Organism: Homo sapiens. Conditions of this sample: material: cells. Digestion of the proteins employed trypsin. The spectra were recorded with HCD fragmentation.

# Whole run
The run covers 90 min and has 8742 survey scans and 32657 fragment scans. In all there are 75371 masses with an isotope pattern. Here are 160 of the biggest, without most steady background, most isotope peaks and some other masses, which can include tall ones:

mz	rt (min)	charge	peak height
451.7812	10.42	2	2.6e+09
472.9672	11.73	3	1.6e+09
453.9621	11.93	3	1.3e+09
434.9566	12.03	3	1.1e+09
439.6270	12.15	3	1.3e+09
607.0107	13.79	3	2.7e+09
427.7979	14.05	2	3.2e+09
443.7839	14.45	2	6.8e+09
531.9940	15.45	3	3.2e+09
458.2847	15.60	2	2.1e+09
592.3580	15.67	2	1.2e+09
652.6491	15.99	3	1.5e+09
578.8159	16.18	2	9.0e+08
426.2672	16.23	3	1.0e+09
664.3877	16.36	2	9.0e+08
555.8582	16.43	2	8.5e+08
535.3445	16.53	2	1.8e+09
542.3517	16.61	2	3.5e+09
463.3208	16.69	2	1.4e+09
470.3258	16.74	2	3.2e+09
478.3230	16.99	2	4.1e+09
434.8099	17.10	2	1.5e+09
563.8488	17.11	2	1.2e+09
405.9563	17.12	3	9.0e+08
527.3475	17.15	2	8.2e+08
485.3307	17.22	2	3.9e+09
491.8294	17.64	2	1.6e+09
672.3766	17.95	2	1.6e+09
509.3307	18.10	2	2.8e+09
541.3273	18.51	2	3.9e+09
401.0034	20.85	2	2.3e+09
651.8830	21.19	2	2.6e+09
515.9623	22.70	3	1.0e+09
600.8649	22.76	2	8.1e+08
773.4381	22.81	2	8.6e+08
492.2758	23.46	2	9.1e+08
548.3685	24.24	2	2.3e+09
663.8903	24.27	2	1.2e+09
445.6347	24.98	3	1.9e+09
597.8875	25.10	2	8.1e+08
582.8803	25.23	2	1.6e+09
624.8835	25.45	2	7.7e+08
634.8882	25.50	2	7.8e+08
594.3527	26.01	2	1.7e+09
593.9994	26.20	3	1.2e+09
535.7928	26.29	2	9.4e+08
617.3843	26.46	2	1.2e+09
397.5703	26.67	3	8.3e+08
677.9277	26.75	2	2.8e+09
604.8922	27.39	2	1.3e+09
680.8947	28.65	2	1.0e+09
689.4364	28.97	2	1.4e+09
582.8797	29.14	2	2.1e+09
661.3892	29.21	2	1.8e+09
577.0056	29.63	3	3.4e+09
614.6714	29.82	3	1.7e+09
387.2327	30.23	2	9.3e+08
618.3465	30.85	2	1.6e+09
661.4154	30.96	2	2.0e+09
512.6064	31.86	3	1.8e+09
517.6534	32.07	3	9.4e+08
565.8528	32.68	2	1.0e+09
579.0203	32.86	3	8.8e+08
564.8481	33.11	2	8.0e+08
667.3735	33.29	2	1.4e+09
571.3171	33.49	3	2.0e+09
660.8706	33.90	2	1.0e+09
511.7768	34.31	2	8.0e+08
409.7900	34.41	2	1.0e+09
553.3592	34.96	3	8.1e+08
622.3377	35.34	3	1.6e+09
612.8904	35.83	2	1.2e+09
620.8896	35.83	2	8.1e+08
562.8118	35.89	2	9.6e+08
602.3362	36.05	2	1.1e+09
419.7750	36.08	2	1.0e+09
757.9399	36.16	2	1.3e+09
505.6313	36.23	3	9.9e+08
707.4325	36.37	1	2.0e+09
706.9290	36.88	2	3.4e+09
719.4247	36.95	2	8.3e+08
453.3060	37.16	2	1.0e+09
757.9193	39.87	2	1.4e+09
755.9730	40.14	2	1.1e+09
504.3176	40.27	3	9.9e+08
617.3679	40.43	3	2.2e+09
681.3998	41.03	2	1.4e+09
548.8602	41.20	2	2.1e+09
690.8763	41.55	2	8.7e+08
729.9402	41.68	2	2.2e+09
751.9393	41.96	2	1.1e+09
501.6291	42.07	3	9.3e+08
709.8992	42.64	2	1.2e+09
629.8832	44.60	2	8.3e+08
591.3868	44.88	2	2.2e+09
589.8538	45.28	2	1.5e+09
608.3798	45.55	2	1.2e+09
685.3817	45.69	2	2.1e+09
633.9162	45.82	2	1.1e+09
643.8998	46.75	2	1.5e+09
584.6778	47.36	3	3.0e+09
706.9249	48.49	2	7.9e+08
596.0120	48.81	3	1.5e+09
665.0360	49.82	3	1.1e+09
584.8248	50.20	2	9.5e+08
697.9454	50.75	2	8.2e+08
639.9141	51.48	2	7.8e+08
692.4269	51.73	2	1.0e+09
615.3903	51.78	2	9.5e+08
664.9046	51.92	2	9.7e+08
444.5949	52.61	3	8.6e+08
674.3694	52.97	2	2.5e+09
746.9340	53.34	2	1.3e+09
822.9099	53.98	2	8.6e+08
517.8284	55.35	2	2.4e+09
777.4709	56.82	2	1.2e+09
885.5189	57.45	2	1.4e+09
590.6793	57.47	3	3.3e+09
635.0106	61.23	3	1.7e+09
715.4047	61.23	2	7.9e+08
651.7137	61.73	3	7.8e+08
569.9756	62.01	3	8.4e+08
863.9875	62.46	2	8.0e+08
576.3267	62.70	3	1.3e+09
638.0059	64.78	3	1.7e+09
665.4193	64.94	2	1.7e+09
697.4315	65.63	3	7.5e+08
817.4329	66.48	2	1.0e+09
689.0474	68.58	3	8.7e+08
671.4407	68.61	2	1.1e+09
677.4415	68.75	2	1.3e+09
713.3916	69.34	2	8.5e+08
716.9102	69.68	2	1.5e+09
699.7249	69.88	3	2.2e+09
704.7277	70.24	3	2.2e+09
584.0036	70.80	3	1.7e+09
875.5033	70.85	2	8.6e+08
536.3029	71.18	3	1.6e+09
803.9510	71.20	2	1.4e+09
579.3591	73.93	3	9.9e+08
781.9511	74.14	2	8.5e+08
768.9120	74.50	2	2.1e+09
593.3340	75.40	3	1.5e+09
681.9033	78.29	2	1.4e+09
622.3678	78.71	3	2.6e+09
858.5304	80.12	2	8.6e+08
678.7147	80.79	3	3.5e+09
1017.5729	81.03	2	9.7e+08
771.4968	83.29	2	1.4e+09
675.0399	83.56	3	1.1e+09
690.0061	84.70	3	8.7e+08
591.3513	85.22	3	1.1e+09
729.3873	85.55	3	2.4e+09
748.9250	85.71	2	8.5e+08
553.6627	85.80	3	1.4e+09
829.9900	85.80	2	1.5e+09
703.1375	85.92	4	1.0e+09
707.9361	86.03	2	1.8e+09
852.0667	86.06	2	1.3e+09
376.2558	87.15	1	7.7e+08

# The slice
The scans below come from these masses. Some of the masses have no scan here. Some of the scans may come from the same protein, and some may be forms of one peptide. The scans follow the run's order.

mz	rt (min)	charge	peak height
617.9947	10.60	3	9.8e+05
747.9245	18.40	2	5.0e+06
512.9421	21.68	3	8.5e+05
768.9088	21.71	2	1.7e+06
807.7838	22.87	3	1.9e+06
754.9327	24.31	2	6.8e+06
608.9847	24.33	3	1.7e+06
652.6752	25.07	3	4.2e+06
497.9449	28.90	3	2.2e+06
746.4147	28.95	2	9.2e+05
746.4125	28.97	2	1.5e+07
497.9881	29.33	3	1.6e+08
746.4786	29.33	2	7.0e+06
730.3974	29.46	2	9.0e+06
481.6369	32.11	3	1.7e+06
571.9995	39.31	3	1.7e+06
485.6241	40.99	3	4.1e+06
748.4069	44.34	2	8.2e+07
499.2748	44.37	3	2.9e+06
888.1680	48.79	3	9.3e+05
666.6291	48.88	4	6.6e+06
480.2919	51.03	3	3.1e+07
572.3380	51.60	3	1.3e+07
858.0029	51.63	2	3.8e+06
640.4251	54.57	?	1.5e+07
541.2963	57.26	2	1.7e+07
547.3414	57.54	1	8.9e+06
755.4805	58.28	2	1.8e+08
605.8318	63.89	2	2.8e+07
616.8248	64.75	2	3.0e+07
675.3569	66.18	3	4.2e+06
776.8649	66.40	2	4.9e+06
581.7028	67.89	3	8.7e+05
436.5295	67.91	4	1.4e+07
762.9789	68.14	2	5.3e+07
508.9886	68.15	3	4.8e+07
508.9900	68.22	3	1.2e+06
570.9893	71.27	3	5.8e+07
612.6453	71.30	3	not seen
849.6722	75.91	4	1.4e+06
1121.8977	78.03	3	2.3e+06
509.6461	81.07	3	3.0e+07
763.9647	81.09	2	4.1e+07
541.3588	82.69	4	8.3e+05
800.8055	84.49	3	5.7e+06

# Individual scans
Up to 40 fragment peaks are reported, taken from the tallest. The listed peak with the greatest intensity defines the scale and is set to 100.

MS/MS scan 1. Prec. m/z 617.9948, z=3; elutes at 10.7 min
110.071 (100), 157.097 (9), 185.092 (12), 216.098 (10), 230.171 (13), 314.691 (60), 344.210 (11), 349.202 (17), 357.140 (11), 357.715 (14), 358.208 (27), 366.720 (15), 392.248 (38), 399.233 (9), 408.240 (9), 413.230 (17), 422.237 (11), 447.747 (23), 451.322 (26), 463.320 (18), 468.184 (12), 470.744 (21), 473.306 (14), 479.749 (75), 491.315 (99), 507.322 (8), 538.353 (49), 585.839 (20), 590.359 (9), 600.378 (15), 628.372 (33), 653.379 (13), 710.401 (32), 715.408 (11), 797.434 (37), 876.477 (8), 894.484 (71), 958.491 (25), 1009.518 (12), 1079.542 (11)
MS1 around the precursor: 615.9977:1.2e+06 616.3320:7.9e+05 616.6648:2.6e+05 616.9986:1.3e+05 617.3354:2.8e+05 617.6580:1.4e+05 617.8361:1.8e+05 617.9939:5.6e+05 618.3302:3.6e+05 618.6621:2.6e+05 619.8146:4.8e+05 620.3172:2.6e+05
Best candidate: (+304.21)-SVHSQDPSGDSK(+304.21) (99%)
Labelled peaks:
- 451.322: y1
- 538.353: y2
- 653.379: y3
- 710.401: y4
- 797.434: y5
- 894.484: y6
- 447.747: y6^2
- 1009.518: y7
- 392.248: b1
- 491.315: b2
- 628.372: b3
- 314.691: b3^2
- 715.408: b4
- 358.208: b4^2
- 422.237: b5^2
- 958.491: b6
- 479.749: b6^2
- 876.477: y6-H2O
- 473.306: b2-H2O
- 349.202: b4-H2O^2
- 413.230: b5-H2O^2
- 470.744: b6-H2O^2
- 463.320: a2
- 600.378: a3
- 157.097: internal PS-CO
- 185.092: internal PS
- 216.098: internal SQ
- 357.140: internal DPSG
- 468.184: internal HSQD
- 110.071: immonium H

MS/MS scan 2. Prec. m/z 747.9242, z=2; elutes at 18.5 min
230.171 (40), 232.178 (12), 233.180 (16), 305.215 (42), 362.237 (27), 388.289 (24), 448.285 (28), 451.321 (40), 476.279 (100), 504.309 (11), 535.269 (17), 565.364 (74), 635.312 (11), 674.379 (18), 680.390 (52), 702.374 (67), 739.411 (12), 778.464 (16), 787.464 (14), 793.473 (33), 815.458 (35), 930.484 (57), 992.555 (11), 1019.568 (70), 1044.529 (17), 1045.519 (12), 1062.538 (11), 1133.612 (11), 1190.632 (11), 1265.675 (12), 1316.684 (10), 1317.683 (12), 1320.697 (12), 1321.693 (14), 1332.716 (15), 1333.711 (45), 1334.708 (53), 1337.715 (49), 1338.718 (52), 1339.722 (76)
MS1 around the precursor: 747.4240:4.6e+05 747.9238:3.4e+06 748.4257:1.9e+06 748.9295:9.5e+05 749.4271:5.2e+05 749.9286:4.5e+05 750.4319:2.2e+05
Best candidate: (+304.21)-GNPEIDNK(+304.21) (99%)
Labelled peaks:
- 451.321: y1
- 565.364: y2
- 680.390: y3
- 793.473: y4
- 1019.568: y6
- 1133.612: y7
- 362.237: b1
- 476.279: b2
- 702.374: b4
- 815.458: b5
- 930.484: b6
- 1044.529: b7
- 448.285: a2
- 674.379: a4
- 787.464: a5
- 739.411: p-NH3^2
- 305.215: intact tag

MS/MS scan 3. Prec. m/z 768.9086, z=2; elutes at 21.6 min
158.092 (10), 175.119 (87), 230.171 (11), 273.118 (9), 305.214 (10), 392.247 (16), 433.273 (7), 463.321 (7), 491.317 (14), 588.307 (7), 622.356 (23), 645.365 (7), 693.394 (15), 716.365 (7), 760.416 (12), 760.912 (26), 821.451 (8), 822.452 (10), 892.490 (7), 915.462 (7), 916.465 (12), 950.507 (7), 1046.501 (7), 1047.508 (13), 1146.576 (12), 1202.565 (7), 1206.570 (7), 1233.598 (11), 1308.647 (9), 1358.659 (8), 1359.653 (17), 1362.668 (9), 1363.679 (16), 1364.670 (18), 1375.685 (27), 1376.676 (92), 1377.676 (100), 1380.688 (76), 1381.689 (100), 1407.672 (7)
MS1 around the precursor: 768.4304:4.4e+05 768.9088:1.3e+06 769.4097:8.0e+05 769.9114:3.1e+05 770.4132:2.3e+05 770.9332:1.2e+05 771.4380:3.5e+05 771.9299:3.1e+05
Best candidate: (+304.21)-SVMAQQANIDR (99%)
Labelled peaks:
- 175.119: y1
- 588.307: y5
- 716.365: y6
- 915.462: y8
- 1046.501: y9
- 392.247: b1
- 491.317: b2
- 622.356: b3
- 693.394: b4
- 821.451: b5
- 158.092: y1-NH3
- 273.118: y2-NH3
- 463.321: a2
- 305.214: intact tag

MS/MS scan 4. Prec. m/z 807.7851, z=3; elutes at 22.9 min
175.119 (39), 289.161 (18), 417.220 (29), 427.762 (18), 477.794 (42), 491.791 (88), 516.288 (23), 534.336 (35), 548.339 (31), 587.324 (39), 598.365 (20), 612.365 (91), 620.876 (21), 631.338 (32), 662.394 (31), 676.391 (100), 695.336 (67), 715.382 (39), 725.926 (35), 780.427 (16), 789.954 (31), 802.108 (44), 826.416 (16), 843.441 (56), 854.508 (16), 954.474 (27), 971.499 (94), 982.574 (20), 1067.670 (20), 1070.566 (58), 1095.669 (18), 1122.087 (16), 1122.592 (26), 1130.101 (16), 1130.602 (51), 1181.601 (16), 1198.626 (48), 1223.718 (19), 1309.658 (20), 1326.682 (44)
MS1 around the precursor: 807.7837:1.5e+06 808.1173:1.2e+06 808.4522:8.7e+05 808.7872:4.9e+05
Best candidate: (+304.21)-RPAPQQIQQVQQQAVQNR (99%)
Labelled peaks:
- 175.119: y1
- 289.161: y2
- 417.220: y3
- 516.288: y4
- 587.324: y5
- 715.382: y6
- 843.441: y7
- 971.499: y8
- 1070.566: y9
- 1198.626: y10
- 1326.682: y11
- 854.508: b5
- 427.762: b5^2
- 982.574: b6
- 491.791: b6^2
- 1223.718: b8
- 612.365: b8^2
- 676.391: b9^2
- 725.926: b10^2
- 789.954: b11^2
- 826.416: y7-NH3
- 954.474: y8-NH3
- 1181.601: y10-NH3
- 1309.658: y11-NH3
- 802.108: p-NH3^3

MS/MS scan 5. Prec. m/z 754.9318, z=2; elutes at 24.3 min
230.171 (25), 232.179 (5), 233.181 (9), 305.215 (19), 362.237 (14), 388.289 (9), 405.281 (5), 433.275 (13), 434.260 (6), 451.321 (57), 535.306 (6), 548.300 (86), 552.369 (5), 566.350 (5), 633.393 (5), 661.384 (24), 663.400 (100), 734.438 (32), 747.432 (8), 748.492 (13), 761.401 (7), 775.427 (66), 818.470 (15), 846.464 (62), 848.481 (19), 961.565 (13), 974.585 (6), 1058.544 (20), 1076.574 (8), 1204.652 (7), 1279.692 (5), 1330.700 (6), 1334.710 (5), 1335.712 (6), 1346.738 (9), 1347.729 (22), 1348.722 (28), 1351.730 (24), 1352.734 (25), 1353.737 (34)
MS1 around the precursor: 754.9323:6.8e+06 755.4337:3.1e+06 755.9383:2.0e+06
Best candidate: (+304.21)-GADINAPDK(+304.21) (99%)
Labelled peaks:
- 451.321: y1
- 566.350: y2
- 663.400: y3
- 734.438: y4
- 848.481: y5
- 961.565: y6
- 362.237: b1
- 433.275: b2
- 548.300: b3
- 661.384: b4
- 775.427: b5
- 846.464: b6
- 1058.544: b8
- 405.281: a2
- 633.393: a4
- 747.432: a5
- 818.470: a6
- 305.215: intact tag

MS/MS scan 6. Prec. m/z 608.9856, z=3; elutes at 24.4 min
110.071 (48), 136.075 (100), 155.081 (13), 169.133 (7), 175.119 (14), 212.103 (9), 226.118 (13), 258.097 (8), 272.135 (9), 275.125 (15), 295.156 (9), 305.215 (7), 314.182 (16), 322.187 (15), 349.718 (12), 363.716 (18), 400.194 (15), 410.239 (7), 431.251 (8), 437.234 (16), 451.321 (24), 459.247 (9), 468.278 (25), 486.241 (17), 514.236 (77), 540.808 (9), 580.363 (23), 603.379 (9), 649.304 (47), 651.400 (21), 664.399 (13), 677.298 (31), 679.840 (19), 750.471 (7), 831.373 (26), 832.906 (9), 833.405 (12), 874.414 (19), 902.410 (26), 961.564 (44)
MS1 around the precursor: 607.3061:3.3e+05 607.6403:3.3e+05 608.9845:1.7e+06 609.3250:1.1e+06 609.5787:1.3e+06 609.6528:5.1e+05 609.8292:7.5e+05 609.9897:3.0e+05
Best candidate: (+304.21)-YPVIQTDDERER (90%)
Labelled peaks:
- 175.119: y1
- 295.156: y4^2
- 468.278: b1
- 664.399: b3
- 902.410: y7-H2O
- 136.075: immonium Y
- 305.215: intact tag

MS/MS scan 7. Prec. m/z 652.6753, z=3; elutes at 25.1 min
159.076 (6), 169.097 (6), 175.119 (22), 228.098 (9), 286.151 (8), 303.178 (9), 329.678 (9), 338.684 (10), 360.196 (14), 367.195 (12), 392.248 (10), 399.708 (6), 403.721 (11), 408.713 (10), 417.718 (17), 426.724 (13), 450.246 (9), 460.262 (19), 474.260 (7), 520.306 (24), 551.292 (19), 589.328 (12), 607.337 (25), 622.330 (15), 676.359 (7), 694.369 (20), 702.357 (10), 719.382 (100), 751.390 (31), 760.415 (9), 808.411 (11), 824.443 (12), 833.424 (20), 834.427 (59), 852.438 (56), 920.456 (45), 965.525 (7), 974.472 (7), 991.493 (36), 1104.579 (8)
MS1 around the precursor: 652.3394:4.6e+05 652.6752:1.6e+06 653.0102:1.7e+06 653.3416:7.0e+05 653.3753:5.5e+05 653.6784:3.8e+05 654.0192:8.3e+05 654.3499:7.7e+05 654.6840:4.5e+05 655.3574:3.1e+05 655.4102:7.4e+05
Best candidate: (+304.21)-SQSSGTLASNPATFQR (99%)
Labelled peaks:
- 175.119: y1
- 303.178: y2
- 450.246: y3
- 551.292: y4
- 622.330: y5
- 719.382: y6
- 360.196: y6^2
- 833.424: y7
- 920.456: y8
- 991.493: y9
- 1104.579: y10
- 392.248: b1
- 520.306: b2
- 607.337: b3
- 694.369: b4
- 751.390: b5
- 852.438: b6
- 965.525: b7
- 286.151: y2-NH3
- 702.357: y6-NH3
- 974.472: y9-NH3
- 589.328: b3-H2O
- 676.359: b4-H2O
- 834.427: b6-H2O
- 824.443: a6
- 159.076: internal GT
- 169.097: internal PA

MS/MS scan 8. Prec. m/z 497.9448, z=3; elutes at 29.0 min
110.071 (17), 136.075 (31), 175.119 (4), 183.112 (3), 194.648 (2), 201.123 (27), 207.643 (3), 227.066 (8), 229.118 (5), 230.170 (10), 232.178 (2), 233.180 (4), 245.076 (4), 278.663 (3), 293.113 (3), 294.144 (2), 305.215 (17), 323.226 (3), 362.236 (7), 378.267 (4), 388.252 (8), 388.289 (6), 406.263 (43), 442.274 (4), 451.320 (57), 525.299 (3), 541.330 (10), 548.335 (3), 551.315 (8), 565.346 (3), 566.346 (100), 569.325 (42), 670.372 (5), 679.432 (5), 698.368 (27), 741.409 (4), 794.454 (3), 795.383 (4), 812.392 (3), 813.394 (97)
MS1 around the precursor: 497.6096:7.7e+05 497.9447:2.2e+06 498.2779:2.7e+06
Best candidate: (+304.21)-TYEDIDK(+304.21) (99%)
Labelled peaks:
- 451.320: y1
- 566.346: y2
- 679.432: y3
- 794.454: y4
- 406.263: b1
- 569.325: b2
- 698.368: b3
- 813.394: b4
- 548.335: y2-H2O
- 551.315: b2-H2O
- 795.383: b4-H2O
- 378.267: a1
- 541.330: a2
- 670.372: a3
- 201.123: internal DI-CO
- 227.066: internal ED-H2O
- 229.118: internal DI
- 245.076: internal ED
- 293.113: internal YE
- 136.075: immonium Y
- 305.215: intact tag

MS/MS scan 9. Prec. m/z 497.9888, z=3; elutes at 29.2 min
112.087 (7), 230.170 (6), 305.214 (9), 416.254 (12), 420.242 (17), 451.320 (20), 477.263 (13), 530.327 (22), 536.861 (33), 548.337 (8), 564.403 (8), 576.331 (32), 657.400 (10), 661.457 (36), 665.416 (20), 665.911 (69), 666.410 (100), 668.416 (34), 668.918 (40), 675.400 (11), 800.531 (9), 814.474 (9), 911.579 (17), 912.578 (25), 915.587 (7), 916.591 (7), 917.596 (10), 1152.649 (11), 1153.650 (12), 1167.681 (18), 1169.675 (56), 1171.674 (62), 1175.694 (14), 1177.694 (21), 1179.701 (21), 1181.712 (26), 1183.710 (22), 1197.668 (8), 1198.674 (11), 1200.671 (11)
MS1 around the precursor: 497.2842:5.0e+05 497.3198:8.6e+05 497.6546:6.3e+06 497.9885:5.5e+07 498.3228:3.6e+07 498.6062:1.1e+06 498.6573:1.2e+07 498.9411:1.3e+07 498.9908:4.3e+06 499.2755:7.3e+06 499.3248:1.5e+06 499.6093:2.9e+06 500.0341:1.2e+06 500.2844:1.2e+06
Best candidate: (+304.21)-DGVVRPLK(+304.21) (99%)
Labelled peaks:
- 451.320: y1
- 564.403: y2
- 661.457: y3
- 536.861: y7^2
- 420.242: b1
- 477.263: b2
- 576.331: b3
- 675.400: b4
- 416.254: b5^2
- 800.531: y4-NH3
- 814.474: b5-NH3
- 548.337: a3
- 112.087: immonium R-NH3
- 305.214: intact tag

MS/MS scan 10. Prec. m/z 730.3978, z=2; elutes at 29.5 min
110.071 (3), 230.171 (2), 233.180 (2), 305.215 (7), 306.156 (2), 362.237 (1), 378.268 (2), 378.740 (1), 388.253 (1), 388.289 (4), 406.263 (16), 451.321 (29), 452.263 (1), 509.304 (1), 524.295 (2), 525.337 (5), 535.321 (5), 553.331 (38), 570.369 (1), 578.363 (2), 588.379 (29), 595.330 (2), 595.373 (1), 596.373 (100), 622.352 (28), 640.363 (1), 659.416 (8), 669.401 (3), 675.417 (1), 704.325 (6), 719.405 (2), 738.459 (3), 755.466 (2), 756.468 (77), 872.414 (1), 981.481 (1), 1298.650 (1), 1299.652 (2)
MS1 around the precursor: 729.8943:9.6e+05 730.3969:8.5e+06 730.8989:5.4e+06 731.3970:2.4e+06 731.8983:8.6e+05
Best candidate: (+304.21)-TFC(+47.98)PAHK(+304.21) (90%)
Labelled peaks:
- 451.321: y1
- 588.379: y2
- 659.416: y3
- 756.468: y4
- 378.740: y4^2
- 406.263: b1
- 553.331: b2
- 704.325: b3
- 872.414: b5
- 570.369: y2-H2O
- 738.459: y4-H2O
- 535.321: b2-H2O
- 378.268: a1
- 525.337: a2
- 306.156: internal PAH
- 110.071: immonium H
- 305.215: intact tag

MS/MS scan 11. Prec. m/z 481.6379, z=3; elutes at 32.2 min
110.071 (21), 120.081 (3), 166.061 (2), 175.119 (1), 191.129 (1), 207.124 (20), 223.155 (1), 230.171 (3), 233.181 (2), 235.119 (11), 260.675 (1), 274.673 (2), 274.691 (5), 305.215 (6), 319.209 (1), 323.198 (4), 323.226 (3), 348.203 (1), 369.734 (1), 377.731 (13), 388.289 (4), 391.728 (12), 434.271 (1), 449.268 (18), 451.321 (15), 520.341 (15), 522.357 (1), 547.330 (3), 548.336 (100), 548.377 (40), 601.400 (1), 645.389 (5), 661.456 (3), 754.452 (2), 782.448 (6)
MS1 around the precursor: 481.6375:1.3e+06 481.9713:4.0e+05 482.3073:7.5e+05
Best candidate: (+304.21)-SGVPHIPK(+304.21) (99%)
Labelled peaks:
- 451.321: y1
- 548.377: y2
- 274.691: y2^2
- 661.456: y3
- 449.268: b2
- 548.336: b3
- 645.389: b4
- 782.448: b5
- 391.728: b5^2
- 520.341: a3
- 754.452: a5
- 207.124: internal PH-CO
- 235.119: internal PH
- 348.203: internal PHI
- 110.071: immonium H
- 305.215: intact tag

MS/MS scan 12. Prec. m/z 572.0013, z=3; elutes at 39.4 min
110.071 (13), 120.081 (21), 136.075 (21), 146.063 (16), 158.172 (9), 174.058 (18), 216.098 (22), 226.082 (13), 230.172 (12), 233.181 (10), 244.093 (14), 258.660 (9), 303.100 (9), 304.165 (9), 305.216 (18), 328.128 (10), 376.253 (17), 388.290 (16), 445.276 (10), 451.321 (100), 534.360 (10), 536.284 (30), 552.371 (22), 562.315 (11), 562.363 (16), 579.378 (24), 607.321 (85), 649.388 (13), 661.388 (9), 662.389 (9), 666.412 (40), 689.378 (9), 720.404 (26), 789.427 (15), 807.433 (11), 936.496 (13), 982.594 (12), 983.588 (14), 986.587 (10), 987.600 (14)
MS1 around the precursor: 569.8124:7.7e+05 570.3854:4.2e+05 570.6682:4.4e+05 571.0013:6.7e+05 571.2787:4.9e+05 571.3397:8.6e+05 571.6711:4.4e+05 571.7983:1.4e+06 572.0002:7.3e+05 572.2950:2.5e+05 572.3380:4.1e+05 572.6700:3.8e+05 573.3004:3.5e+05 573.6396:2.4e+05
Best candidate: (+304.21)-AC(+57.02)ALSQINTK(+304.21) (99%)
Labelled peaks:
- 451.321: y1
- 552.371: y2
- 666.412: y3
- 376.253: b1
- 536.284: b2
- 607.321: b3
- 720.404: b4
- 807.433: b5
- 534.360: y2-H2O
- 649.388: y3-NH3
- 445.276: y5-H2O^2
- 789.427: b5-H2O
- 216.098: internal SQ
- 305.216: intact tag

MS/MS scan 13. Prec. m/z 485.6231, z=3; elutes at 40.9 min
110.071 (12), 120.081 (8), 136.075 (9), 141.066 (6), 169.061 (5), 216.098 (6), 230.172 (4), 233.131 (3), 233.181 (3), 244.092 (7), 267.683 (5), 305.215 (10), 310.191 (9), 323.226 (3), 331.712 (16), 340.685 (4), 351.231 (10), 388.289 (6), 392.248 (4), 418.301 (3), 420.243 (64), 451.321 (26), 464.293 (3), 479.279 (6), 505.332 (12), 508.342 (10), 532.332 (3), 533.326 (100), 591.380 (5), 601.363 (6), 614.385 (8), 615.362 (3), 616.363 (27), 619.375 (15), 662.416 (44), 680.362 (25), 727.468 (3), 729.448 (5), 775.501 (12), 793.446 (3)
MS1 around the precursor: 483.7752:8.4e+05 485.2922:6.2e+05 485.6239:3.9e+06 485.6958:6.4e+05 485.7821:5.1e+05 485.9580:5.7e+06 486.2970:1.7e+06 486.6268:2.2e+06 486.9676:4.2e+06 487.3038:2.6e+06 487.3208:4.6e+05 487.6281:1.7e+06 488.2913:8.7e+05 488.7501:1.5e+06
Best candidate: (+304.21)-DIM(+15.99)LAT(-18.01)GK(+304.21) (90%)
Labelled peaks:
- 451.321: y1
- 508.342: y2
- 591.380: y3
- 662.416: y4
- 331.712: y4^2
- 775.501: y5
- 420.243: b1
- 533.326: b2
- 680.362: b3
- 793.446: b4
- 616.363: b3-CH4SO
- 729.448: b4-CH4SO
- 392.248: a1
- 505.332: a2
- 464.293: p-CH4SO^3
- 141.066: internal T(-18.01)G
- 305.215: intact tag

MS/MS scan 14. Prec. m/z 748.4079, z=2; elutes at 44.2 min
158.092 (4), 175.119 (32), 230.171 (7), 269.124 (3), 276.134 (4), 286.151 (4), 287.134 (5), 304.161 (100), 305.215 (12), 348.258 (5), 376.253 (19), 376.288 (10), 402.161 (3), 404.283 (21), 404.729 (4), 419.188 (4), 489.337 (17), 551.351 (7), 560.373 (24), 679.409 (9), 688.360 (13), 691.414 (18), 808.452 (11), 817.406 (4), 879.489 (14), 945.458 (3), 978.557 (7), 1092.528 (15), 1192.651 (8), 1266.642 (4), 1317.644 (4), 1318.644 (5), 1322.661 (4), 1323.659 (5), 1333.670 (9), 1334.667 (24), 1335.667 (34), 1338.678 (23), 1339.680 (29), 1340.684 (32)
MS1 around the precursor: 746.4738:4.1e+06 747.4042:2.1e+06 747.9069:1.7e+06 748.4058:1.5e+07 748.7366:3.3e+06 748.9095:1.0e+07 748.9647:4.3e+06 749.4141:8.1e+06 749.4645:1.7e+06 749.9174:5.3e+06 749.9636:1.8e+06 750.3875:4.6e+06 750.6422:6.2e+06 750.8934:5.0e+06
Best candidate: (+304.21)-VFQEAVVDER (99%)
Labelled peaks:
- 175.119: y1
- 304.161: y2
- 419.188: y3
- 688.360: y6
- 817.406: y7
- 945.458: y8
- 1092.528: y9
- 404.283: b1
- 551.351: b2
- 679.409: b3
- 808.452: b4
- 879.489: b5
- 978.557: b6
- 1192.651: b8
- 158.092: y1-NH3
- 286.151: y2-H2O
- 287.134: y2-NH3
- 402.161: y3-NH3
- 376.288: a1
- 276.134: internal FQ
- 305.215: intact tag

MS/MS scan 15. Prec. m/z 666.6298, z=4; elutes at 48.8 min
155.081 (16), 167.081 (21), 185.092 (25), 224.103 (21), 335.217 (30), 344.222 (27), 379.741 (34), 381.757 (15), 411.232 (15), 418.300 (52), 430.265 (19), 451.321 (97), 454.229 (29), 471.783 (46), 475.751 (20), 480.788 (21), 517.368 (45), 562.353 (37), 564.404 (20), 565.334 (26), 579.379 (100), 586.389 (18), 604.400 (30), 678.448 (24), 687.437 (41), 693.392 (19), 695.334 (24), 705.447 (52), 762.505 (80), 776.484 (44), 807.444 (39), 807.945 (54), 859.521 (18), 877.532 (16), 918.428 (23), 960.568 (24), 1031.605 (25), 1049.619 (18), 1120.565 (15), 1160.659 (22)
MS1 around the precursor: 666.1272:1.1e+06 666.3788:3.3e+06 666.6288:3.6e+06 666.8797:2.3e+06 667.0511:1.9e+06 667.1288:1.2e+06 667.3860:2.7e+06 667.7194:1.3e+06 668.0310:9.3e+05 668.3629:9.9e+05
Best candidate: (+304.21)-LVSTATTAPPSTAPSGPGSVQK(+304.21) via the M+1 peak (99%)
Labelled peaks:
- 451.321: y1
- 579.379: y2
- 678.448: y3
- 1160.659: y9
- 807.444: y14^2
- 418.300: b1
- 517.368: b2
- 604.400: b3
- 705.447: b4
- 776.484: b5
- 877.532: b6
- 1049.619: b8
- 562.353: y2-NH3
- 586.389: b3-H2O
- 687.437: b4-H2O
- 859.521: b6-H2O
- 960.568: b7-H2O
- 1031.605: b8-H2O
- 155.081: internal GP
- 167.081: internal PS-H2O
- 185.092: internal PS
- 454.229: internal PPSTA
- 807.945: y14^2 M+1

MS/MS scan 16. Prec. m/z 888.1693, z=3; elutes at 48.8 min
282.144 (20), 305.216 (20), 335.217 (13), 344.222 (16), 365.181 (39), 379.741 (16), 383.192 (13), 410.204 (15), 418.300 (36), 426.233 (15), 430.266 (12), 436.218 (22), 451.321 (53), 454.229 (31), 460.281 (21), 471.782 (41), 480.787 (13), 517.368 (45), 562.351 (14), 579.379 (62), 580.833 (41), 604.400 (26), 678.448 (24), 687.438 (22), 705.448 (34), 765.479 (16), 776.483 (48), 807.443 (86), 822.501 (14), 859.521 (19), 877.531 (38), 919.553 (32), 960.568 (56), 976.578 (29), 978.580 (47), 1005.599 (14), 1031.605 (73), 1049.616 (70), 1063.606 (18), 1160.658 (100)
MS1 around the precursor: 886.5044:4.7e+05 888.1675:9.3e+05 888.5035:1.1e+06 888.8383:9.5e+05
Best candidate: (+304.21)-LVSTATTAPPSTAPSGPGSVQK(+304.21) (99%)
Labelled peaks:
- 451.321: y1
- 579.379: y2
- 678.448: y3
- 765.479: y4
- 822.501: y5
- 919.553: y6
- 460.281: y6^2
- 976.578: y7
- 1063.606: y8
- 1160.658: y9
- 580.833: y9^2
- 807.443: y14^2
- 418.300: b1
- 517.368: b2
- 604.400: b3
- 705.448: b4
- 776.483: b5
- 877.531: b6
- 978.580: b7
- 1049.616: b8
- 562.351: y2-NH3
- 687.438: b4-H2O
- 859.521: b6-H2O
- 960.568: b7-H2O
- 1031.605: b8-H2O
- 282.144: internal PPS
- 383.192: internal PPST
- 454.229: internal PPSTA
- 305.216: intact tag

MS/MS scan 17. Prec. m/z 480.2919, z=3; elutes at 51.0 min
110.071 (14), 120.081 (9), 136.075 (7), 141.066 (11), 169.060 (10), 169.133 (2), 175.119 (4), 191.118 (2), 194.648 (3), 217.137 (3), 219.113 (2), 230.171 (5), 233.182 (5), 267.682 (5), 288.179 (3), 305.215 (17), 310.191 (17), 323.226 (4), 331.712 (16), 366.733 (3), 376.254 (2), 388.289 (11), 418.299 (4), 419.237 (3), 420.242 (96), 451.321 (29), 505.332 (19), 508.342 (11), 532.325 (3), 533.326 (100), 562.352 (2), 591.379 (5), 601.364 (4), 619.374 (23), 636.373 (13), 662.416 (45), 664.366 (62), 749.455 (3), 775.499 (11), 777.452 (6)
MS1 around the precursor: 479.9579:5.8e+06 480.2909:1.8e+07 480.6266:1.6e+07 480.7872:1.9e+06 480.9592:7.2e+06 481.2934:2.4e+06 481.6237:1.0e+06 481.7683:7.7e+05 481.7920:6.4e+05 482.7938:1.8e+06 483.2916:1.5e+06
Compared with scan 13, the neutral mass is about 15.99 Da lighter. Recurring here: scan 13's b1, b2, y1, y2, y3, y4, y4^2 and y5. Moved by the same mass: that scan's b3 to 664.366, b4 to 777.452.
Best candidate: (+304.21)-DIMLAT(-18.01)GK(+304.21) (90%)
Labelled peaks:
- 451.321: y1
- 508.342: y2
- 591.379: y3
- 662.416: y4
- 331.712: y4^2
- 775.499: y5
- 420.242: b1
- 533.326: b2
- 664.366: b3
- 777.452: b4
- 505.332: a2
- 636.373: a3
- 749.455: a4
- 141.066: internal T(-18.01)G
- 305.215: intact tag

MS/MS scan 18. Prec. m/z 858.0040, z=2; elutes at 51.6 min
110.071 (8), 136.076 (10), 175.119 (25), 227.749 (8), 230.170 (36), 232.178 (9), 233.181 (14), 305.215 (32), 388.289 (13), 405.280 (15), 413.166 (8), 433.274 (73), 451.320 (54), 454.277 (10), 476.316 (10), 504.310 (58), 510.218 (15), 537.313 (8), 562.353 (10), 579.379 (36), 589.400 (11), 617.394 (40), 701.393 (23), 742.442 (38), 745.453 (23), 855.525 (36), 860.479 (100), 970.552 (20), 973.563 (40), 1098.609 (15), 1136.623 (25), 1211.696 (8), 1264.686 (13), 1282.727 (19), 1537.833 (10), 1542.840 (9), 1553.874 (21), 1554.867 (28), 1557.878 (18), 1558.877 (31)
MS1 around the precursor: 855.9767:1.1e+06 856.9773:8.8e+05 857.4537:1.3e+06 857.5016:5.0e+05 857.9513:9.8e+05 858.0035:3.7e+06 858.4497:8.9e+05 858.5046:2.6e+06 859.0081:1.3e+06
Best candidate: (+304.21)-QALQDLYQK(+304.21) (99%)
Labelled peaks:
- 451.320: y1
- 579.379: y2
- 742.442: y3
- 855.525: y4
- 970.552: y5
- 1098.609: y6
- 1211.696: y7
- 1282.727: y8
- 433.274: b1
- 504.310: b2
- 617.394: b3
- 745.453: b4
- 860.479: b5
- 973.563: b6
- 1136.623: b7
- 1264.686: b8
- 562.353: y2-NH3
- 405.280: a1
- 476.316: a2
- 589.400: a3
- 136.076: immonium Y
- 305.215: intact tag

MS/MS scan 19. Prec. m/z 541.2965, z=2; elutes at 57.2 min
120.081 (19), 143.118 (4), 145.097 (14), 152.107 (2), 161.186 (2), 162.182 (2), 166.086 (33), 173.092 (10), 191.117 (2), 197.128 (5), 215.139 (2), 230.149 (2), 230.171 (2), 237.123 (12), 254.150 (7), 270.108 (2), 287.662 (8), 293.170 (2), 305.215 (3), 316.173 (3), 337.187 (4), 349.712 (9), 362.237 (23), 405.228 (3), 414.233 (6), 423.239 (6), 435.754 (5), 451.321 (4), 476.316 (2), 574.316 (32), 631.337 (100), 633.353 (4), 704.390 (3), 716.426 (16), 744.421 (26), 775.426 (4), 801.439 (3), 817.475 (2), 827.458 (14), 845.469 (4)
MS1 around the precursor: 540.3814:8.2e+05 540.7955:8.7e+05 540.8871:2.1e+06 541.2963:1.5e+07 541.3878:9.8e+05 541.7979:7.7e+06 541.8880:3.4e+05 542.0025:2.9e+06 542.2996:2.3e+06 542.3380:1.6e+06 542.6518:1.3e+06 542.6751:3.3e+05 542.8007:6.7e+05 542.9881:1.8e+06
Best candidate: (+304.21)-GPDGLTAF (99%)
Labelled peaks:
- 166.086: y1
- 237.123: y2
- 362.237: b1
- 574.316: b3
- 631.337: b4
- 744.421: b5
- 845.469: b6
- 827.458: b6-H2O
- 716.426: a5
- 817.475: a6
- 145.097: internal TA-CO
- 173.092: internal TA
- 197.128: internal LT-H2O
- 215.139: internal LT
- 270.108: internal PDG
- 120.081: immonium F
- 305.215: intact tag

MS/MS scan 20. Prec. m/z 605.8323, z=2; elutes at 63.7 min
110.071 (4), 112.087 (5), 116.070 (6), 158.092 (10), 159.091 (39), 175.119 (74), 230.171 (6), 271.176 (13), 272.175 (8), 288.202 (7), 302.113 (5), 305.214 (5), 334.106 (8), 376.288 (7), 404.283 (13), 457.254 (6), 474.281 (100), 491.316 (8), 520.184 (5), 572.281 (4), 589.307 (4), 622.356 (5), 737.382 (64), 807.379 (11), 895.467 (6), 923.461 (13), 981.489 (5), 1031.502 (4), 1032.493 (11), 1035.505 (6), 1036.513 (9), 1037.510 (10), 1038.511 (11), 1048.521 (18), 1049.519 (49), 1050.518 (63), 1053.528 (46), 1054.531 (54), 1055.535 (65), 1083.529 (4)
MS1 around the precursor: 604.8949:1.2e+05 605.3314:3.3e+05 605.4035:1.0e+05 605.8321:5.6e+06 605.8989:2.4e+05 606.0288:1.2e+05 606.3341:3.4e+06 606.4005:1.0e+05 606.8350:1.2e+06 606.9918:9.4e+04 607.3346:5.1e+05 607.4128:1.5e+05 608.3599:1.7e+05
Best candidate: (+304.21)-VSMDWLR (99%)
Labelled peaks:
- 175.119: y1
- 288.202: y2
- 474.281: y3
- 589.307: y4
- 807.379: y6
- 404.283: b1
- 491.316: b2
- 622.356: b3
- 737.382: b4
- 923.461: b5
- 158.092: y1-NH3
- 271.176: y2-NH3
- 457.254: y3-NH3
- 572.281: y4-NH3
- 376.288: a1
- 895.467: a5
- 302.113: internal DW
- 334.106: internal SMD
- 520.184: internal SMDW
- 112.087: immonium R-NH3
- 159.091: immonium W
- 305.214: intact tag

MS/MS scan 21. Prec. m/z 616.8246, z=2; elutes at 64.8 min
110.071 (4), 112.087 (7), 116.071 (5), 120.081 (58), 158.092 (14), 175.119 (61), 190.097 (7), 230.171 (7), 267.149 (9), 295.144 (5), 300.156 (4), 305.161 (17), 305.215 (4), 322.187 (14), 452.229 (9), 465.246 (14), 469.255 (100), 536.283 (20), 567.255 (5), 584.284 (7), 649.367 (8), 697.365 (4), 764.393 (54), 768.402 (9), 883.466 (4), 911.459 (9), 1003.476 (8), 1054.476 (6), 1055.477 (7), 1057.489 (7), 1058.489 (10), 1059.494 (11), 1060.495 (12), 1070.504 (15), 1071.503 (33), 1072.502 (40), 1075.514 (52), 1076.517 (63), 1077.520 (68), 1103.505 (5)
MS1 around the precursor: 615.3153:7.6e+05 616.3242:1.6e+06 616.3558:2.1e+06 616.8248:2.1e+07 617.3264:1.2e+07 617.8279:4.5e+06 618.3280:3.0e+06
Best candidate: (+304.21)-C(+57.02)ALDFFR (99%)
Labelled peaks:
- 175.119: y1
- 322.187: y2
- 469.255: y3
- 584.284: y4
- 697.365: y5
- 768.402: y6
- 465.246: b1
- 536.283: b2
- 649.367: b3
- 764.393: b4
- 911.459: b5
- 158.092: y1-NH3
- 305.161: y2-NH3
- 452.229: y3-NH3
- 567.255: y4-NH3
- 883.466: a5
- 267.149: internal FF-CO
- 295.144: internal FF
- 300.156: internal ALD
- 112.087: immonium R-NH3
- 120.081: immonium F
- 305.215: intact tag

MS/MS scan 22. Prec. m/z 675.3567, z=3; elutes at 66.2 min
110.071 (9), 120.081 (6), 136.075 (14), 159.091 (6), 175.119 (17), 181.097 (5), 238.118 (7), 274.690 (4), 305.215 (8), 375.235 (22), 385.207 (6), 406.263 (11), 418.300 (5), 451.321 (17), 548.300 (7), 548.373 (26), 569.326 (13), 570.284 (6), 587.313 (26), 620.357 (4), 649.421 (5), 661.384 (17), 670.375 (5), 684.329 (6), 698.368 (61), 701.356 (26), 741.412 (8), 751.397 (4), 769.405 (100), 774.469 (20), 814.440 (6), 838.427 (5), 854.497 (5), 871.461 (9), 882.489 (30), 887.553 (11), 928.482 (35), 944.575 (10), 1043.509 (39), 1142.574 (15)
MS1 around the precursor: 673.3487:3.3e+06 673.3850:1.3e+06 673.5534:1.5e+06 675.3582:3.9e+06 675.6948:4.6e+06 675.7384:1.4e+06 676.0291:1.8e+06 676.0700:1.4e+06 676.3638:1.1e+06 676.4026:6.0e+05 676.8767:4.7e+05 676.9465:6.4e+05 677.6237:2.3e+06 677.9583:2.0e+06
Best candidate: (+304.21)-TYEAIVDGGINPDSLR (99%)
Labelled peaks:
- 175.119: y1
- 375.235: y3
- 587.313: y5
- 701.356: y6
- 814.440: y7
- 871.461: y8
- 928.482: y9
- 1043.509: y10
- 1142.574: y11
- 406.263: b1
- 569.326: b2
- 698.368: b3
- 769.405: b4
- 882.489: b5
- 570.284: y5-NH3
- 684.329: y6-NH3
- 751.397: b4-H2O
- 670.375: a3
- 741.412: a4
- 854.497: a5
- 385.207: internal IVDG
- 136.075: immonium Y
- 305.215: intact tag

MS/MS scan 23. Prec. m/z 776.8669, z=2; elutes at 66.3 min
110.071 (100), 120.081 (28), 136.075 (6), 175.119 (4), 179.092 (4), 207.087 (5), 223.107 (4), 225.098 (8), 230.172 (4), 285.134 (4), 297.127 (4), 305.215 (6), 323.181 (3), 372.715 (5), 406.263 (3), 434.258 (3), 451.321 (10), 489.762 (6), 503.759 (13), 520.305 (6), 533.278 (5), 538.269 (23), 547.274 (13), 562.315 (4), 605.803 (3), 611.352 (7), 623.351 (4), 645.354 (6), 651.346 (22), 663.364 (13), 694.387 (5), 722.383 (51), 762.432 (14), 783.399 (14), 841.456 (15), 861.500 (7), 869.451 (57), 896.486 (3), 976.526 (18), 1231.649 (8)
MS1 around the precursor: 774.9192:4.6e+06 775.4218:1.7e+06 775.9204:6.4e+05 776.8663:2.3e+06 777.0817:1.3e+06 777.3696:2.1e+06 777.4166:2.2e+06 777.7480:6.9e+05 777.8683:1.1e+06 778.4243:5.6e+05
Best candidate: (+304.21)-TGGMAFHSYFM (99%)
Labelled peaks:
- 297.127: y2
- 406.263: b1
- 520.305: b3
- 651.346: b4
- 722.383: b5
- 869.451: b6
- 503.759: b7^2
- 547.274: b8^2
- 538.269: b8-H2O^2
- 623.351: a4
- 694.387: a5
- 841.456: a6
- 207.087: internal HS-H2O
- 225.098: internal HS
- 285.134: internal FH
- 110.071: immonium H
- 120.081: immonium F
- 136.075: immonium Y
- 305.215: intact tag

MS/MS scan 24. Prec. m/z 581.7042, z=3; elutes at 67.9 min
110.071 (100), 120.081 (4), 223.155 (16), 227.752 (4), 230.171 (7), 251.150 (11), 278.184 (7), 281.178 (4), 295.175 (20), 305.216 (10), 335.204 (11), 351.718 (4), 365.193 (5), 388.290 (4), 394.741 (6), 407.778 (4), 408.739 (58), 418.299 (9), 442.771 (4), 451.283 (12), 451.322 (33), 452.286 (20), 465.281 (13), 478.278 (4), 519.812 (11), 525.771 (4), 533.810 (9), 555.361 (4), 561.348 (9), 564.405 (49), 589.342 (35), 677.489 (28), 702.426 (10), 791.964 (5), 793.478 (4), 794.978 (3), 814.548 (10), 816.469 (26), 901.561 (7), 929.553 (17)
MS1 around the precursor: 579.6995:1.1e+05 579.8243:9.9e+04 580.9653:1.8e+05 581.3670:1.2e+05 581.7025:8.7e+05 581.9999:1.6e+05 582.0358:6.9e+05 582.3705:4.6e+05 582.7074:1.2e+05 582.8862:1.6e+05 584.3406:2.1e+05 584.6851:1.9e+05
Best candidate: (+304.21)-FHINIHILK(+304.21) (99%)
Labelled peaks:
- 451.322: y1
- 564.405: y2
- 677.489: y3
- 814.548: y4
- 407.778: y4^2
- 452.286: b1
- 589.342: b2
- 295.175: b2^2
- 702.426: b3
- 351.718: b3^2
- 816.469: b4
- 408.739: b4^2
- 929.553: b5
- 465.281: b5^2
- 533.810: b6^2
- 561.348: a2
- 901.561: a5
- 223.155: internal HI-CO
- 251.150: internal HI
- 365.193: internal HIN
- 478.278: internal HINI
- 110.071: immonium H
- 120.081: immonium F
- 305.216: intact tag

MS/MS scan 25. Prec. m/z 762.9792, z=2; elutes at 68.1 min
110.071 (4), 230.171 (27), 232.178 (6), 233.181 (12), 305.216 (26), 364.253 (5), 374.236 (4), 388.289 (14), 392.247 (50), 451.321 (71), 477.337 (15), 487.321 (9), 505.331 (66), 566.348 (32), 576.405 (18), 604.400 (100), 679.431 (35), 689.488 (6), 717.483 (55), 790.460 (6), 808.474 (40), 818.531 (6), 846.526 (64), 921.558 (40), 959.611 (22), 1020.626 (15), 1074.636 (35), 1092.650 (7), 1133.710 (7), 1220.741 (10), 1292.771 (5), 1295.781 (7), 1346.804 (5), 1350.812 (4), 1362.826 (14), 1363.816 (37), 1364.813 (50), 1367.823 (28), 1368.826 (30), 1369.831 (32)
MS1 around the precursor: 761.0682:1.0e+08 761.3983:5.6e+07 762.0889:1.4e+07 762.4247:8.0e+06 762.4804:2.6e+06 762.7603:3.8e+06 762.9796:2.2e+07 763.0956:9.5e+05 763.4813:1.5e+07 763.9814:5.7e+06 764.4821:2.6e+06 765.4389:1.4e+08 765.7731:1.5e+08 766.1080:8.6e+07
Best candidate: (+304.21)-SLVIELDK(+304.21) (99%)
Labelled peaks:
- 451.321: y1
- 566.348: y2
- 679.431: y3
- 808.474: y4
- 921.558: y5
- 1020.626: y6
- 1133.710: y7
- 392.247: b1
- 505.331: b2
- 604.400: b3
- 717.483: b4
- 846.526: b5
- 959.611: b6
- 1074.636: b7
- 790.460: y4-H2O
- 487.321: b2-H2O
- 364.253: a1
- 477.337: a2
- 576.405: a3
- 689.488: a4
- 818.531: a5
- 305.216: intact tag

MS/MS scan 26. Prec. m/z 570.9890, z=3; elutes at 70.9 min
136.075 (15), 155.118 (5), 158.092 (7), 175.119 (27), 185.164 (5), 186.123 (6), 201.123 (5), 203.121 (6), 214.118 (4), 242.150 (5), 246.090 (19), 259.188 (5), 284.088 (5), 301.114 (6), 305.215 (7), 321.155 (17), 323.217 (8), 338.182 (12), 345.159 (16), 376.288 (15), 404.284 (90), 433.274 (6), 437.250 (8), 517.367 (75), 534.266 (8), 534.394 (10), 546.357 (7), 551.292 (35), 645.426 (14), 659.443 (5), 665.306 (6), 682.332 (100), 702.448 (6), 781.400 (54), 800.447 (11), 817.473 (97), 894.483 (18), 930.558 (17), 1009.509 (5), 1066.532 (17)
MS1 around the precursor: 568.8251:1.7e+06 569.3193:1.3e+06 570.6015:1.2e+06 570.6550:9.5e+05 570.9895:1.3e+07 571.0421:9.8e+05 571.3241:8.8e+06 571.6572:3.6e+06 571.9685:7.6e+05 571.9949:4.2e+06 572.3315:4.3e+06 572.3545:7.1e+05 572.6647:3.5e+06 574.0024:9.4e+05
Best candidate: (+304.21)-VLQGDLVMNVYR (99%)
Labelled peaks:
- 175.119: y1
- 338.182: y2
- 437.250: y3
- 551.292: y4
- 682.332: y5
- 781.400: y6
- 894.483: y7
- 1009.509: y8
- 1066.532: y9
- 404.284: b1
- 517.367: b2
- 645.426: b3
- 702.448: b4
- 817.473: b5
- 930.558: b6
- 158.092: y1-NH3
- 321.155: y2-NH3
- 534.266: y4-NH3
- 665.306: y5-NH3
- 800.447: b5-NH3
- 376.288: a1
- 186.123: internal NV-CO
- 214.118: internal NV
- 242.150: internal LQ
- 246.090: internal MN
- 301.114: internal QGD
- 345.159: internal VMN
- 136.075: immonium Y
- 305.215: intact tag

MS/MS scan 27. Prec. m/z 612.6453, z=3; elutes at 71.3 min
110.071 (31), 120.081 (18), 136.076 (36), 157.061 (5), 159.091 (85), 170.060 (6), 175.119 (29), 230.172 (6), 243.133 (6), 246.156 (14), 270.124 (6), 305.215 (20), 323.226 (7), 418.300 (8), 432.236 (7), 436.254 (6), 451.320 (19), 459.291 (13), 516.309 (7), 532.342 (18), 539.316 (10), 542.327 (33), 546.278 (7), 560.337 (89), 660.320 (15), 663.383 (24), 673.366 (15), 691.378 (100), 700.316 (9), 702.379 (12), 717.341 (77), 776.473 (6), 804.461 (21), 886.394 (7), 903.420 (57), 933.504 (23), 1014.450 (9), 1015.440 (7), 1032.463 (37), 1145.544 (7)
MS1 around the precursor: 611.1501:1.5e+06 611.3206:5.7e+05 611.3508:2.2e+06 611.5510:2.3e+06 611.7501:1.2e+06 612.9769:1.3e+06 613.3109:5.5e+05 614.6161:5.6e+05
Best candidate: (+304.21)-PGTMIEWGNNWAR (99%)
Labelled peaks:
- 175.119: y1
- 246.156: y2
- 432.236: y3
- 546.278: y4
- 660.320: y5
- 717.341: y6
- 903.420: y7
- 1032.463: y8
- 1145.544: y9
- 459.291: b2
- 560.337: b3
- 691.378: b4
- 804.461: b5
- 933.504: b6
- 700.316: y6-NH3
- 886.394: y7-NH3
- 1014.450: y8-H2O
- 1015.440: y8-NH3
- 542.327: b3-H2O
- 673.366: b4-H2O
- 532.342: a3
- 663.383: a4
- 243.133: internal IE
- 159.091: immonium W
- 305.215: intact tag

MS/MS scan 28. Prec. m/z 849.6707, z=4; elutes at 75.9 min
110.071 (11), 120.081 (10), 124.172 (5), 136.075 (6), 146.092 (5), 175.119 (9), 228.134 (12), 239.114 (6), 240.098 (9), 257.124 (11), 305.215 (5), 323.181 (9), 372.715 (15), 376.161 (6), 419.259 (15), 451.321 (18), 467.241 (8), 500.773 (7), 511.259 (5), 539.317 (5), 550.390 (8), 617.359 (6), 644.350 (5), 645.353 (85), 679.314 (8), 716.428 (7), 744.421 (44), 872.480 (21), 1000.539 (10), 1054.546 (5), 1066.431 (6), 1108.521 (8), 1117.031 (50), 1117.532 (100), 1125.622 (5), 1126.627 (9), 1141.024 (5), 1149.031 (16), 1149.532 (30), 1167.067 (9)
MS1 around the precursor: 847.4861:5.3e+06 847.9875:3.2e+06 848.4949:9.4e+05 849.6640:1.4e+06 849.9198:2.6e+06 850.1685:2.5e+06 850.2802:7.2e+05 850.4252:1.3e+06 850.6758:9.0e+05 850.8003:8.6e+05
Best candidate: (+304.21)-GGPEVQQVPAGERPLWFIC(+57.02)SGM(+15.99)GTQW(+31.99)R (35%) or anything else (65%)
Labelled peaks:
- 175.119: y1
- 679.314: y5
- 1149.031: y19^2
- 419.259: b2
- 645.353: b4
- 744.421: b5
- 872.480: b6
- 1000.539: b7
- 376.161: y2-NH3
- 1066.431: y9-CH4SO
- 1117.031: y19-CH4SO^2
- 617.359: a4
- 716.428: a5
- 511.259: internal PAGER
- 120.081: immonium F
- 305.215: intact tag
- 1117.532: y19-CH4SO^2 M+1
- 1149.532: y19^2 M+1

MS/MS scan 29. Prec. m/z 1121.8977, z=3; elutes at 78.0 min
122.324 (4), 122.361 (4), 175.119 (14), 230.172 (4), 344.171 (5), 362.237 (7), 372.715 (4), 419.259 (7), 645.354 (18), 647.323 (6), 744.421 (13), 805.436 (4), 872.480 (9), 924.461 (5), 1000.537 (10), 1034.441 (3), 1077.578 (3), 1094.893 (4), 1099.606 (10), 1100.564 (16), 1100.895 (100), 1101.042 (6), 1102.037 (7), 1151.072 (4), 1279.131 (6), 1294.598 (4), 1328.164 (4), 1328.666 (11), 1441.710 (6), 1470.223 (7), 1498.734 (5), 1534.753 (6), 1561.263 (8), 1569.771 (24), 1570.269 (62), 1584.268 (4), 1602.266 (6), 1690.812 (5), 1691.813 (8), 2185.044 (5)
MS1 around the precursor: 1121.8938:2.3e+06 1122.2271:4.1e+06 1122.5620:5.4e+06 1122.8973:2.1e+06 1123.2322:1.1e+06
Best candidate: (+304.21)-GGPEVQQVPAGERPLWFIC(+57.02)SGM(+15.99)GTQWR (90%)
Labelled peaks:
- 175.119: y1
- 647.323: y5
- 362.237: b1
- 419.259: b2
- 645.354: b4
- 744.421: b5
- 872.480: b6
- 1000.537: b7
- 1099.606: b8
- 805.436: b13^2
- 344.171: y2-NH3
- 1034.441: y9-CH4SO
- 1294.598: y11-CH4SO
- 1690.812: y14-CH4SO
- 1100.564: p-CH4SO^3
- 1691.813: y14-CH4SO M+1

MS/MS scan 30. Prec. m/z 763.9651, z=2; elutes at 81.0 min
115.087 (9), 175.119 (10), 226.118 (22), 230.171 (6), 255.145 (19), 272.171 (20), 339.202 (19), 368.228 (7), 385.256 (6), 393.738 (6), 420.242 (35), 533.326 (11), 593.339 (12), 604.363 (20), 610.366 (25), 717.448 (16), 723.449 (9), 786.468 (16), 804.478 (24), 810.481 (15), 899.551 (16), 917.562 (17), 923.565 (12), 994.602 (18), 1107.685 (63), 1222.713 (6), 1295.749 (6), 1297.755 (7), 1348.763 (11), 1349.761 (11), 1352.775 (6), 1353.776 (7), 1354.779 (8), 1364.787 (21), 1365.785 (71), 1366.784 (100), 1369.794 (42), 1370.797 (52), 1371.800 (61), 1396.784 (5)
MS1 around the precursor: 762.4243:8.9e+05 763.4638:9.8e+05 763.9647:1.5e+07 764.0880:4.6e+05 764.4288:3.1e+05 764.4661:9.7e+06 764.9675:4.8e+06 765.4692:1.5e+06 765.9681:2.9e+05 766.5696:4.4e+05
Best candidate: (+304.21)-DIALSLPQLPR (99%)
Labelled peaks:
- 175.119: y1
- 272.171: y2
- 385.256: y3
- 610.366: y5
- 723.449: y6
- 810.481: y7
- 923.565: y8
- 994.602: y9
- 1107.685: y10
- 420.242: b1
- 533.326: b2
- 604.363: b3
- 717.448: b4
- 804.478: b5
- 917.562: b6
- 255.145: y2-NH3
- 368.228: y3-NH3
- 593.339: y5-NH3
- 786.468: b5-H2O
- 899.551: b6-H2O
- 226.118: internal PQ
- 339.202: internal LPQ

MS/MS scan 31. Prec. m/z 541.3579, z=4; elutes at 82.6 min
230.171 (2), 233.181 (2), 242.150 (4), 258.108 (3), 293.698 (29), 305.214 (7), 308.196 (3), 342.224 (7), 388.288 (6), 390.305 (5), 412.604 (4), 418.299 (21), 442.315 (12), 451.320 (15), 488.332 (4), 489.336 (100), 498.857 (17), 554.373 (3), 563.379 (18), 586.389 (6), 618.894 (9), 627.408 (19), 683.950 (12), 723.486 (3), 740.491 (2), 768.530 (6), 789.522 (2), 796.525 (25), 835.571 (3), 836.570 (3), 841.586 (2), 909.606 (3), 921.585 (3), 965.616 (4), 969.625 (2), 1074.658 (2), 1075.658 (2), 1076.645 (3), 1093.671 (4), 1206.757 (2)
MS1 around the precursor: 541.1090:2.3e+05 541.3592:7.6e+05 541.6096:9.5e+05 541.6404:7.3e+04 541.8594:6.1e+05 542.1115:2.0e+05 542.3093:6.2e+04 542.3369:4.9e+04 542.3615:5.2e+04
Best candidate: (+304.21)-IAPPLLQELK(+304.21)K(+304.21) (99%)
Labelled peaks:
- 451.320: y1
- 442.315: y2^2
- 498.857: y3^2
- 563.379: y4^2
- 627.408: y5^2
- 683.950: y6^2
- 740.491: y7^2
- 418.299: b1
- 489.336: b2
- 586.389: b3
- 796.525: b5
- 909.606: b6
- 554.373: y4-H2O^2
- 618.894: y5-NH3^2
- 390.305: a1
- 768.530: a5
- 242.150: internal LQ
- 258.108: internal QE
- 308.196: internal PPL
- 305.214: intact tag

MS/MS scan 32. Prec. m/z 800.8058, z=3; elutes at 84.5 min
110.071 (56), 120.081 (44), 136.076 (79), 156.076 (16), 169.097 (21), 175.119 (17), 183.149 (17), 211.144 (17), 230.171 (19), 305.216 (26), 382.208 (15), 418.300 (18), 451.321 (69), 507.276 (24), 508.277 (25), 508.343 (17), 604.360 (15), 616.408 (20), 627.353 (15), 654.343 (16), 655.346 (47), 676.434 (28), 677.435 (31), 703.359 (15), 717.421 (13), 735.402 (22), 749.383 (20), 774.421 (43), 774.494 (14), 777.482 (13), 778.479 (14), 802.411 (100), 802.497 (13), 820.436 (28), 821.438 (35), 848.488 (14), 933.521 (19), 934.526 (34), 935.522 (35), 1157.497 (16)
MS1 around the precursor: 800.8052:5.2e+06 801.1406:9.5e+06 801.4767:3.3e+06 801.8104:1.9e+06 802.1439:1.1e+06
Best candidate: unidentified

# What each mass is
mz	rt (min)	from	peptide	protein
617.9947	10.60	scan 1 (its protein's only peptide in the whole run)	(+304.21)-SVHSQDPSGDSK(+304.21)	ZBTB33 (rests on one peptide)
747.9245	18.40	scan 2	(+304.21)-GNPEIDNK(+304.21)	RNASEH2B
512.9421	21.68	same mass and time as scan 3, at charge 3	(+304.21)-SVMAQQANIDR	SMG7
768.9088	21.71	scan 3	(+304.21)-SVMAQQANIDR	SMG7
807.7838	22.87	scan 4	(+304.21)-RPAPQQIQQVQQQAVQNR	SMARCD1
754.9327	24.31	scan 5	(+304.21)-GADINAPDK(+304.21)	MTPN
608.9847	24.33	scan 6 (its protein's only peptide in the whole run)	(+304.21)-YPVIQTDDERER	MARVELD2 (rests on one peptide)
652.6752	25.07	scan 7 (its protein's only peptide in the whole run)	(+304.21)-SQSSGTLASNPATFQR	DERPC (rests on one peptide)
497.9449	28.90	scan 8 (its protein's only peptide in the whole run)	(+304.21)-TYEDIDK(+304.21)	MRPS22 (rests on one peptide)
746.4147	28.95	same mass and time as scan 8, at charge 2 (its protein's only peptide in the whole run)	(+304.21)-TYEDIDK(+304.21)	MRPS22 (rests on one peptide)
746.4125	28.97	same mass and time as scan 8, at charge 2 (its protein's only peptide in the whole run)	(+304.21)-TYEDIDK(+304.21)	MRPS22 (rests on one peptide)
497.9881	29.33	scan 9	(+304.21)-DGVVRPLK(+304.21)	FASN
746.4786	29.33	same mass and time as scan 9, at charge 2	(+304.21)-DGVVRPLK(+304.21)	FASN
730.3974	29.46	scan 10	(+304.21)-TFC(+47.98)PAHK(+304.21)	FASN
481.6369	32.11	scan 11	(+304.21)-SGVPHIPK(+304.21)	RAPGEF6
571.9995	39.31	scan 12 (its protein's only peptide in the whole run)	(+304.21)-AC(+57.02)ALSQINTK(+304.21)	CRYZL1 (rests on one peptide)
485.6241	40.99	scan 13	(+304.21)-DIM(+15.99)LAT(-18.01)GK(+304.21)	FASN
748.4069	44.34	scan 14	(+304.21)-VFQEAVVDER	SMG7
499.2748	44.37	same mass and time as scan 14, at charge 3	(+304.21)-VFQEAVVDER	SMG7
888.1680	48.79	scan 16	(+304.21)-LVSTATTAPPSTAPSGPGSVQK(+304.21)	TAF6
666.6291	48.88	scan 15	(+304.21)-LVSTATTAPPSTAPSGPGSVQK(+304.21) via the M+1 peak	TAF6
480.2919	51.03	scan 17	(+304.21)-DIMLAT(-18.01)GK(+304.21)	FASN
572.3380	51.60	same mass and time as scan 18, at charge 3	(+304.21)-QALQDLYQK(+304.21)	SMG7
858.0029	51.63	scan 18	(+304.21)-QALQDLYQK(+304.21)	SMG7
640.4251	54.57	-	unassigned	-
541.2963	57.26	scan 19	(+304.21)-GPDGLTAF	MTPN
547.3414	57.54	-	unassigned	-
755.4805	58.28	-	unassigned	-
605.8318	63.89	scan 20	(+304.21)-VSMDWLR	SMG7
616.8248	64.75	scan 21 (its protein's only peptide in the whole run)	(+304.21)-C(+57.02)ALDFFR	NDUFA8 (rests on one peptide)
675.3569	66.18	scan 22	(+304.21)-TYEAIVDGGINPDSLR	FASN
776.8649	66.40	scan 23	(+304.21)-TGGMAFHSYFM	FASN
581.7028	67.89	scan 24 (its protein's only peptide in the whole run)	(+304.21)-FHINIHILK(+304.21)	TRAF6 (rests on one peptide)
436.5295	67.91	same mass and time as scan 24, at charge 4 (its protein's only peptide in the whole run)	(+304.21)-FHINIHILK(+304.21)	TRAF6 (rests on one peptide)
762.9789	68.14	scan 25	(+304.21)-SLVIELDK(+304.21)	SMARCD1 (or a close relative)
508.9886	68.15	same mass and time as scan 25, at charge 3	(+304.21)-SLVIELDK(+304.21)	SMARCD1 (or a close relative)
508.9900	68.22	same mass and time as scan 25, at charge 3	(+304.21)-SLVIELDK(+304.21)	SMARCD1 (or a close relative)
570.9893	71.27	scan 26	(+304.21)-VLQGDLVMNVYR	FASN
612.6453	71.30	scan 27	(+304.21)-PGTMIEWGNNWAR	NIPSNAP1
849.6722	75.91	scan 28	(+304.21)-GGPEVQQVPAGERPLWFIC(+57.02)SGM(+15.99)GTQW(+31.99)R (only a guess)	FASN, if the peptide is right
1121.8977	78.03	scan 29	(+304.21)-GGPEVQQVPAGERPLWFIC(+57.02)SGM(+15.99)GTQWR	FASN
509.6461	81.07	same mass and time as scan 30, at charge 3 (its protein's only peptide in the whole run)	(+304.21)-DIALSLPQLPR	FASTKD2 (rests on one peptide)
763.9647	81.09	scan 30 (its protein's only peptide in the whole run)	(+304.21)-DIALSLPQLPR	FASTKD2 (rests on one peptide)
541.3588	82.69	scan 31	(+304.21)-IAPPLLQELK(+304.21)K(+304.21)	FASN
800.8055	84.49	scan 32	unassigned	-

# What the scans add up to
- Scans 3, 14, 18 and 20: 4 peptides of Nonsense-mediated mRNA decay factor SMG7 (SMG7, Q92540). These scans cover residues 34-42, 366-372, 377-386 and 882-892 of its 1137 residues.
- Scans 4 and 25: 2 peptides of SWI/SNF-related matrix-associated actin-dependent regulator of chromatin subfamily D member 1 (SMARCD1, Q96GM5). These scans cover residues 102-119 and 239-246 of its 515 residues. 1 of the peptides could also come from a close relative.
- Scans 5 and 19: 2 peptides of Myotrophin (MTPN, P58546). These scans cover residues 58-66 and 98-105 of its 118 residues.
- Scans 9, 10, 13, 17, 22, 23, 26, 29 and 31: 8 peptides of Fatty acid synthase (FASN, P49327). These scans cover residues 86-101, 478-504, 677-687, 690-700, 1496-1507, 1575-1582, 1820-1827 and 1879-1885 of its 2511 residues. Scan 28 may belong here too.